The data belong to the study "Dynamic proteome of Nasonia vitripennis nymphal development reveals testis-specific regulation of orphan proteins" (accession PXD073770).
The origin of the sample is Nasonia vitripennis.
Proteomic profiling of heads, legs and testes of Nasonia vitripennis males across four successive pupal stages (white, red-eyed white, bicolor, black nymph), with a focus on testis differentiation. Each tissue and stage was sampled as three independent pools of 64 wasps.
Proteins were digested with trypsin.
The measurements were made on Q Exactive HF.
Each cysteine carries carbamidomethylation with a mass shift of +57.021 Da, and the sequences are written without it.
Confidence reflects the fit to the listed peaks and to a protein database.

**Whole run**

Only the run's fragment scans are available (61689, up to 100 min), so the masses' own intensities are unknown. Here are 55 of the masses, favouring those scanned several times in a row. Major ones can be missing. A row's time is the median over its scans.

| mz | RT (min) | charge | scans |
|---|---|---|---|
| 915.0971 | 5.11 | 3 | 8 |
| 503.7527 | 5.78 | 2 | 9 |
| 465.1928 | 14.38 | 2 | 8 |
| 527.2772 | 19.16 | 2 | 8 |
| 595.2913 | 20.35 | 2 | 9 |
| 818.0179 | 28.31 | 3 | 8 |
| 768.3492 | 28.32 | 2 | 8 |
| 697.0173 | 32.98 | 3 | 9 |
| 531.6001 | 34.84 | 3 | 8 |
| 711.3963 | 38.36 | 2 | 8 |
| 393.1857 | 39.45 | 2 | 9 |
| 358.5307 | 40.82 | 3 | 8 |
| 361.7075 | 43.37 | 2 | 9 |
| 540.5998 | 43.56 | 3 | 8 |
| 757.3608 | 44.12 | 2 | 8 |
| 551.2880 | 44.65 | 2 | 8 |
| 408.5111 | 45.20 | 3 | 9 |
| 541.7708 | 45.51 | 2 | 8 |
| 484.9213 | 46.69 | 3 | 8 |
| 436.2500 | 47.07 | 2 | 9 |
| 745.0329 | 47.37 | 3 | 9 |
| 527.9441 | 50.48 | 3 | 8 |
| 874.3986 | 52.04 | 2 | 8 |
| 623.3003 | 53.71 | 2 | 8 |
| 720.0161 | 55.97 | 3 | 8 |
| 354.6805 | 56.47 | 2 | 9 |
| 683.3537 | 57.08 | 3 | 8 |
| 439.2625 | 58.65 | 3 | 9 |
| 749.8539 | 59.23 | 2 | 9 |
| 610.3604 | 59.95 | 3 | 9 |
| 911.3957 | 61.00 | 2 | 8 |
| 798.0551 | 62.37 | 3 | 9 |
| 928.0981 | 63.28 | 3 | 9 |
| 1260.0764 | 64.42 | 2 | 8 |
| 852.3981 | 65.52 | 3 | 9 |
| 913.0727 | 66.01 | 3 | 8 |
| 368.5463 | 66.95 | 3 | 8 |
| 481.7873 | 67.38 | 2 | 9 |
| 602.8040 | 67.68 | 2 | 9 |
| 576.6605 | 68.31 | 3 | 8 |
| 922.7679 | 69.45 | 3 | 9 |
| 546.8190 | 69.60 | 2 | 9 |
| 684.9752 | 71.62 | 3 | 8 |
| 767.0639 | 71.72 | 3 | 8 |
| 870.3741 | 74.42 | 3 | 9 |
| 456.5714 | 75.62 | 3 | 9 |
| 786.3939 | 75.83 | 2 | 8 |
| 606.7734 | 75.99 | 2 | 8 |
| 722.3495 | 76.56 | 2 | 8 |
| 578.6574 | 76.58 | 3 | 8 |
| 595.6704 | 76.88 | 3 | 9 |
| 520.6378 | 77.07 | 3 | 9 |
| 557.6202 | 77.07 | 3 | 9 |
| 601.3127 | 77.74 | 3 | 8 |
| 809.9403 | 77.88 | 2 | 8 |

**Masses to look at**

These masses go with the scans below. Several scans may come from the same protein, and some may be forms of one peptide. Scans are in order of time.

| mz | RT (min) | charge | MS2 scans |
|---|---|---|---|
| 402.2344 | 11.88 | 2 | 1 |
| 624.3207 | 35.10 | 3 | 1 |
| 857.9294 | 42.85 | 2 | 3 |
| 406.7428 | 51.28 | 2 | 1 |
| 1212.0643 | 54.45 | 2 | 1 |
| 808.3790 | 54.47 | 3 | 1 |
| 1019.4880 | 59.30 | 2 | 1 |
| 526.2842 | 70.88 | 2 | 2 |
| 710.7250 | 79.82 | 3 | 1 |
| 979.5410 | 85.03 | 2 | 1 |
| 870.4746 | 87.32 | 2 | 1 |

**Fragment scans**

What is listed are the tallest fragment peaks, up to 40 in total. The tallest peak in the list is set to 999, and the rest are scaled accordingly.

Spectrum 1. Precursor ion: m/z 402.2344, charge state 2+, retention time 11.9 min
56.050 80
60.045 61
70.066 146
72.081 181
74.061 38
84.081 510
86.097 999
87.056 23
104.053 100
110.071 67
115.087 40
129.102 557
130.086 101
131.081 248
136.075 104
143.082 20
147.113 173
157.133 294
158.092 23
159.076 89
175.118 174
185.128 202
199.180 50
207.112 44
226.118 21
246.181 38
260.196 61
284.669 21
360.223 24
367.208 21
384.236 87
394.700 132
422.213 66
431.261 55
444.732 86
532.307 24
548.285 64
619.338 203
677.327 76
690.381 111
First choice: IASTAGGVK
Certainty: confident, 99%
From: E1 ubiquitin-activating enzyme (A0A7M7T829)
Identified fragments: imm. L/I = 86.097, y1-H2O = 129.102, imm. K-NH3 = 84.081, a2 = 157.133, internal AS-CO = 131.081, y7 = 619.338, b2 = 185.128, imm. V = 72.081, y1 = 147.113, y8 = 690.381, y1-NH3 = 130.086, internal AS = 159.076, imm. S = 60.045, y5 = 431.261, y2 = 246.181, imm. T = 74.061, y4 = 360.223, y6 = 532.307

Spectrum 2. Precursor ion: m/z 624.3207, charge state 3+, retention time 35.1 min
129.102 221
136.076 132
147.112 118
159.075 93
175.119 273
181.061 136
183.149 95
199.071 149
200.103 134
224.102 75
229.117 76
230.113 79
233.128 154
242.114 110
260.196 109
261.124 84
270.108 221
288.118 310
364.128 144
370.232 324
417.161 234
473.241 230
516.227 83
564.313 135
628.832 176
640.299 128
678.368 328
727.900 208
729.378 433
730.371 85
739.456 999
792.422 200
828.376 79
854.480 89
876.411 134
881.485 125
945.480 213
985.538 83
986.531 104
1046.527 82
First choice: [+42.0106]-SSAEVVESSVDPPNKKR
Certainty: confident, 99%
From: E1 ubiquitin-activating enzyme (A0A7M7T829)
Identified fragments: y6 = 739.456, y12++ = 678.368, y6++ = 370.232, b3 = 288.118, y1 = 175.119, b4 = 417.161, b3-H2O = 270.108, y13++ = 727.900, y14++ = 792.422, y11++ = 628.832, b2-H2O = 199.071, y10++ = 564.313, internal SA = 159.075, y7 = 854.480, b5 = 516.227, internal EV = 229.117

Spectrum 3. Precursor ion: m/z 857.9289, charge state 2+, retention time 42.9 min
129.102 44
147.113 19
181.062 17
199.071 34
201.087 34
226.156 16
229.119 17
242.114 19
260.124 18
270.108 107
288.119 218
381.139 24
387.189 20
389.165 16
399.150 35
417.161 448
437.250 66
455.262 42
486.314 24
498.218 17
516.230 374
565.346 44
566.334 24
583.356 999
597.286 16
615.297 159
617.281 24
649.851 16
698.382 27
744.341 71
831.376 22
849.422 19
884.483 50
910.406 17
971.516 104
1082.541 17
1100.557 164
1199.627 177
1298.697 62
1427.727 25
Relative to scan 2, the neutral mass is about 156.10 Da lighter. Recurring here: that scan's b3, b4 and b5. Shifted by that mass, divided by the ion's charge: scan 2's y6 to 583.356 (y5 here), y7 to 698.382 (y6 here), y13++ to 649.851 (y12++ here).
First choice: [+42.0106]-SSAEVVESSVDPPNKK
Certainty: confident, 99%
From: E1 ubiquitin-activating enzyme (A0A7M7T829)
Identified fragments: y5 = 583.356, b4 = 417.161, b5 = 516.230, b3 = 288.119, y11 = 1199.627, y10 = 1100.557, b6 = 615.297, b3-H2O = 270.108, y9 = 971.516, b7 = 744.341, internal PPNK = 437.250, y12 = 1298.697, y8 = 884.483, y1-H2O = 129.102, b4-H2O = 399.150, b2-H2O = 199.071, internal AE = 201.087, y6 = 698.382, y13 = 1427.727, y5-NH3 = 566.334, b8 = 831.376, internal SAEV = 387.189, y1 = 147.113, parent-NH3++ = 849.422, a3 = 260.124, y10-H2O = 1082.541, b5-H2O = 498.218, internal EV = 229.119, b6-H2O = 597.286, y12++ = 649.851, a4 = 389.165

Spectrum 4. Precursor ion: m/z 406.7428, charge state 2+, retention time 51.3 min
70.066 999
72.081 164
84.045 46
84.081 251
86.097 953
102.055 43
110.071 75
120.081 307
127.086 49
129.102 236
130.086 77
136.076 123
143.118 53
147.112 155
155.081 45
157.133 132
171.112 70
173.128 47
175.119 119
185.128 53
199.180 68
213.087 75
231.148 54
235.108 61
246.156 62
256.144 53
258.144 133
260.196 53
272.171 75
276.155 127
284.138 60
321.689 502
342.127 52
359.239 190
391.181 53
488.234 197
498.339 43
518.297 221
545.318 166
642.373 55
First choice: LGPWIAR
Certainty: confident, 99%
From: Ferrochelatase (100119423, A0A7M7G4K2)
Identified fragments: imm. P = 70.066, imm. L/I = 86.097, y5++ = 321.689, y3 = 359.239, y4 = 545.318, internal IA-CO = 157.133, y1 = 175.119, b2 = 171.112, y2 = 246.156, internal PW = 284.138, y5 = 642.373, internal IA = 185.128, internal PW-CO = 256.144, a2 = 143.118, internal GP-CO = 127.086, internal GP = 155.081

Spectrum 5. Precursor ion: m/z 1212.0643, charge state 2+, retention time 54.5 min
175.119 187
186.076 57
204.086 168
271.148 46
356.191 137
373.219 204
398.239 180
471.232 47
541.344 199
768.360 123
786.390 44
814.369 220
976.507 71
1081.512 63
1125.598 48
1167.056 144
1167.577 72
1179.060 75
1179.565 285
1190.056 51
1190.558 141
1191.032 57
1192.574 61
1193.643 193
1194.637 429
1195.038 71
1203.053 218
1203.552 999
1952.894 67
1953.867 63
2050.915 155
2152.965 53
First choice: NRAEACCQQLSELNNYVPTR
Certainty: probable, 90%
From: E1 ubiquitin-activating enzyme (A0A7M7T829)
Identified fragments: parent-NH3++ = 1203.552, parent-H2O++ = 1203.053, y3 = 373.219, y1 = 175.119, b17 = 2050.915, y3-NH3 = 356.191, y8 = 976.507, y16 = 1952.894, y10 = 1192.574, y18 = 2152.965, b4 = 471.232, b2 = 271.148

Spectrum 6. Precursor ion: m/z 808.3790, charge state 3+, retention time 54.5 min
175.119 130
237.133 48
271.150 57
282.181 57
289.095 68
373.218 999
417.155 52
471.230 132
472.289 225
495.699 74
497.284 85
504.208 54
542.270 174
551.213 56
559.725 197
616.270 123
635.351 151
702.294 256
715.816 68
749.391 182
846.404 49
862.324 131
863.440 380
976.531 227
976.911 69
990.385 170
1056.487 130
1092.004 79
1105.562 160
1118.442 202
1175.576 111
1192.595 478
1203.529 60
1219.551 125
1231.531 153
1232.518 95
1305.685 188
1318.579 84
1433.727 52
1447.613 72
Same neutral mass as scan 5, at another charge and at about the same time. The peaks in common include that scan's b2, b4, y1, y3 and y10.
First choice: NRAEACCQQLSELNNYVPTR
Certainty: confident, 99%
From: E1 ubiquitin-activating enzyme (A0A7M7T829)
Identified fragments: y3 = 373.218, y10 = 1192.595, y7 = 863.440, b6 = 702.294, y8 = 976.531, y4 = 472.289, b9 = 1118.442, b9++ = 559.725, y11 = 1305.685, y6 = 749.391, b5 = 542.270, b8 = 990.385, y9 = 1105.562, b10 = 1231.531, y5 = 635.351, b4 = 471.230, b7 = 862.324, y1 = 175.119, b10++ = 616.270, y10-NH3 = 1175.576, b11 = 1318.579, b8++ = 495.699, b12 = 1447.613, internal CQ = 289.095, a10 = 1203.529, b2 = 271.150, b9-NH3++ = 551.213, y12 = 1433.727, internal CQQ = 417.155, y7-NH3 = 846.404

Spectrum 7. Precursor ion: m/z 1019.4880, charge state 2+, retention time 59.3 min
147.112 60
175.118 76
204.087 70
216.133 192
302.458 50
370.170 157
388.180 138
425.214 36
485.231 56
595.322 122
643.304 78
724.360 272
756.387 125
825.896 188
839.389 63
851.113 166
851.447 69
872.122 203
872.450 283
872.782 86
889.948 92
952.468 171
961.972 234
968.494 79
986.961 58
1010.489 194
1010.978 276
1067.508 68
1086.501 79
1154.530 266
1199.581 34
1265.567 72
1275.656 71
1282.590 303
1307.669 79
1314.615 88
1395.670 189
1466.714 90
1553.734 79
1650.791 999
First choice: N[+0.9840]GSKPSAIQSDIDEGLYSR
Certainty: confident, 99%
From: E1 ubiquitin-activating enzyme (A0A7M7T829)
Identified fragments: y15 = 1650.791, y11 = 1282.590, parent-NH3++ = 1010.978, y6 = 724.360, y10 = 1154.530, y18++ = 961.972, parent-H2O++ = 1010.489, internal SK = 216.133, y12 = 1395.670, y15++ = 825.896, y8 = 952.468, b4-H2O = 370.170, b4 = 388.180, b8 = 756.387, y5 = 595.322, y16++ = 889.948, y13 = 1466.714, b13 = 1314.615, y14 = 1553.734, b11 = 1086.501, b7 = 643.304, y1 = 175.118, y11-NH3 = 1265.567, y9 = 1067.508, y7 = 839.389, b5 = 485.231, y3 = 425.214, b12 = 1199.581

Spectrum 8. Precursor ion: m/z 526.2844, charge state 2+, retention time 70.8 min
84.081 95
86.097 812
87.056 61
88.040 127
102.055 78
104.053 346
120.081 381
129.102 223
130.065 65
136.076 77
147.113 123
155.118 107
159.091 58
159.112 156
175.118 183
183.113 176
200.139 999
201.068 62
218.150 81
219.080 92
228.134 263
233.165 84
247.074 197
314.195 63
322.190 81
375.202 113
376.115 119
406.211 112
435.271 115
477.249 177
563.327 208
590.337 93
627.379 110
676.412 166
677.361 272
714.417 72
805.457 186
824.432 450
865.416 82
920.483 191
First choice: NLFSIAGMAK
Certainty: confident, 99%
From: E1 ubiquitin-activating enzyme (A0A7M7T829)
Identified fragments: a2 = 200.139, imm. L/I = 86.097, y8 = 824.432, imm. F = 120.081, imm. M = 104.053, y7 = 677.361, b2 = 228.134, y1-H2O = 129.102, y9-NH3 = 920.483, y5 = 477.249, y1 = 147.113, b3 = 375.202, y4 = 406.211, imm. K-NH3 = 84.081, y6 = 590.337, y2 = 218.150, a1 = 87.056
Another precursor seems to contribute: MDELQLFR (2+), giving y1 = 175.118, b2 = 247.074, b3 = 376.115, y3 = 435.271, y4 = 563.327, y5 = 676.412, y6 = 805.457

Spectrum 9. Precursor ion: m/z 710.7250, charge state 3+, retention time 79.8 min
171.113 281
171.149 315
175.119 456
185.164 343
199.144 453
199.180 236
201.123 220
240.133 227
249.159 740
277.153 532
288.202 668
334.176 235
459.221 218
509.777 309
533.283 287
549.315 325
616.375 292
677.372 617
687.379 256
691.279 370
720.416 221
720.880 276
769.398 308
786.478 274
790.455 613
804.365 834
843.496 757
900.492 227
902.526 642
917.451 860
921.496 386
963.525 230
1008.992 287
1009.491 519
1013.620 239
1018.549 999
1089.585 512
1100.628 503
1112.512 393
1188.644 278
First choice: RM[+15.9949]ANSDILISGLGGLGVEIAK
Certainty: probable, 90%
From: E1 ubiquitin-activating enzyme (A0A7M7T829)
Identified fragments: b8 = 917.451, b7 = 804.365, y9 = 843.496, y12 = 1100.628, b6 = 691.279, y6 = 616.375, y8 = 786.478, y2-NH3 = 201.123, b8++ = 459.221
Another precursor seems to contribute: LGYVCPHDVAPMLQQFVR (3+), giving b2 = 171.113, y1 = 175.119, b3 = 334.176, y4 = 549.315, y5 = 677.372, y6 = 790.455, y7 = 921.496, y8 = 1018.549, y9 = 1089.585, b10 = 1112.512

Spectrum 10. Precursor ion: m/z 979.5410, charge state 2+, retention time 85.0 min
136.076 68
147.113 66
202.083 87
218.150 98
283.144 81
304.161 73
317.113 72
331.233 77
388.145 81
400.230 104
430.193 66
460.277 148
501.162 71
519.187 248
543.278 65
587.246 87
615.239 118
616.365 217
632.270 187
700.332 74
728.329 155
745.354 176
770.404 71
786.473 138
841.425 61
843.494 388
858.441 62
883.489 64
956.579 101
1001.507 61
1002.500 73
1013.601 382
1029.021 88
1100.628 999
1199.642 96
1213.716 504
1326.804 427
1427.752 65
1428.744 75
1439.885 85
Compared with scan 9, this peptide measures about 172.09 Da lighter. The peaks in common include scan 9's y6, y8, y9 and y12. Moved by the same mass: scan 9's b6 to 519.187 (b5 here), b7 to 632.270 (b6 here), b8 to 745.354 (b7 here).
First choice: MANSDILISGLGGLGVEIAK
Certainty: probable, 90%
From: E1 ubiquitin-activating enzyme (A0A7M7T829)
Identified fragments: y12 = 1100.628, y13 = 1213.716, y14 = 1326.804, y9 = 843.494, y11 = 1013.601, b5 = 519.187, y6 = 616.365, b6 = 632.270, b7 = 745.354, b7-NH3 = 728.329, y4 = 460.277, y8 = 786.473, b6-NH3 = 615.239, y10 = 956.579, y2 = 218.150, internal NS = 202.083, y15 = 1439.885, internal ANSD = 388.145, y3 = 331.233, b10 = 1002.500, y1 = 147.113, internal NSDI = 430.193, b8 = 858.441

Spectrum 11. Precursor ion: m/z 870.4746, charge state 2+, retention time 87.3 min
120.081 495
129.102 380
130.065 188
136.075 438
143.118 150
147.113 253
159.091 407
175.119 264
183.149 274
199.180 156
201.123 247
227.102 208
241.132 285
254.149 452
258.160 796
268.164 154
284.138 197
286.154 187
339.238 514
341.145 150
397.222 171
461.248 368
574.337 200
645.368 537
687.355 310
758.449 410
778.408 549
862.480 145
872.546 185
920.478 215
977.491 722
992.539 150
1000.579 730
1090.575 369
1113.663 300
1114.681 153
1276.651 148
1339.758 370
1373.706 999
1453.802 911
First choice: VGPLPWLGPFTDEALK
Certainty: probable, 90%
From: Ferrochelatase (100119423, A0A7M7G4K2)
Identified fragments: y12 = 1373.706, y9 = 977.491, imm. F = 120.081, b3 = 254.149, imm. W = 159.091, a2 = 129.102, y10 = 1090.575, y12++ = 687.355, y1 = 147.113, y8 = 920.478, internal LPW = 397.222, internal GPL = 268.164, y11 = 1276.651
Another precursor seems to contribute: WVGGPEIELIAIATGGR (2+), giving y1 = 175.119, b2 = 286.154, y5 = 461.248, y7 = 645.368, y8 = 758.449, y10 = 1000.579, y11 = 1113.663, y13 = 1339.758, y15 = 1453.802

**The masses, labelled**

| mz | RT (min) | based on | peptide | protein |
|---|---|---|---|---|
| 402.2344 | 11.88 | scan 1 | IASTAGGVK | E1 ubiquitin-activating enzyme (A0A7M7T829) |
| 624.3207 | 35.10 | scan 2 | [+42.0106]-SSAEVVESSVDPPNKKR | E1 ubiquitin-activating enzyme (A0A7M7T829) |
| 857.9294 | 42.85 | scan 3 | [+42.0106]-SSAEVVESSVDPPNKK | E1 ubiquitin-activating enzyme (A0A7M7T829) |
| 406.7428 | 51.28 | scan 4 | LGPWIAR | Ferrochelatase (A0A7M7G4K2) |
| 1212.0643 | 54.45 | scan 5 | NRAEACCQQLSELNNYVPTR | E1 ubiquitin-activating enzyme (A0A7M7T829) |
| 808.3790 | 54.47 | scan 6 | NRAEACCQQLSELNNYVPTR | E1 ubiquitin-activating enzyme (A0A7M7T829) |
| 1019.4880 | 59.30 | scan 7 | N[+0.9840]GSKPSAIQSDIDEGLYSR | E1 ubiquitin-activating enzyme (A0A7M7T829) |
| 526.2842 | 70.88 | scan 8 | NLFSIAGMAK | E1 ubiquitin-activating enzyme (A0A7M7T829) |
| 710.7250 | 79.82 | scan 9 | RM[+15.9949]ANSDILISGLGGLGVEIAK | E1 ubiquitin-activating enzyme (A0A7M7T829) |
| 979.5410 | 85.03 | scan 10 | MANSDILISGLGGLGVEIAK | E1 ubiquitin-activating enzyme (A0A7M7T829) |
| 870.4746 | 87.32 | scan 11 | VGPLPWLGPFTDEALK | Ferrochelatase (A0A7M7G4K2) |

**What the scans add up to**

- Scans 1, 2, 3, 5, 6, 7, 8, 9 and 10: 8 peptides of E1 ubiquitin-activating enzyme (A0A7M7T829). These scans cover residues 2-18, 20-57, 69-89 and 126-145 of its 1050 residues.
- Scans 4 and 11: 2 peptides of Ferrochelatase (100119423, A0A7M7G4K2). These scans cover residues 81-87 and 279-294 of its 398 residues.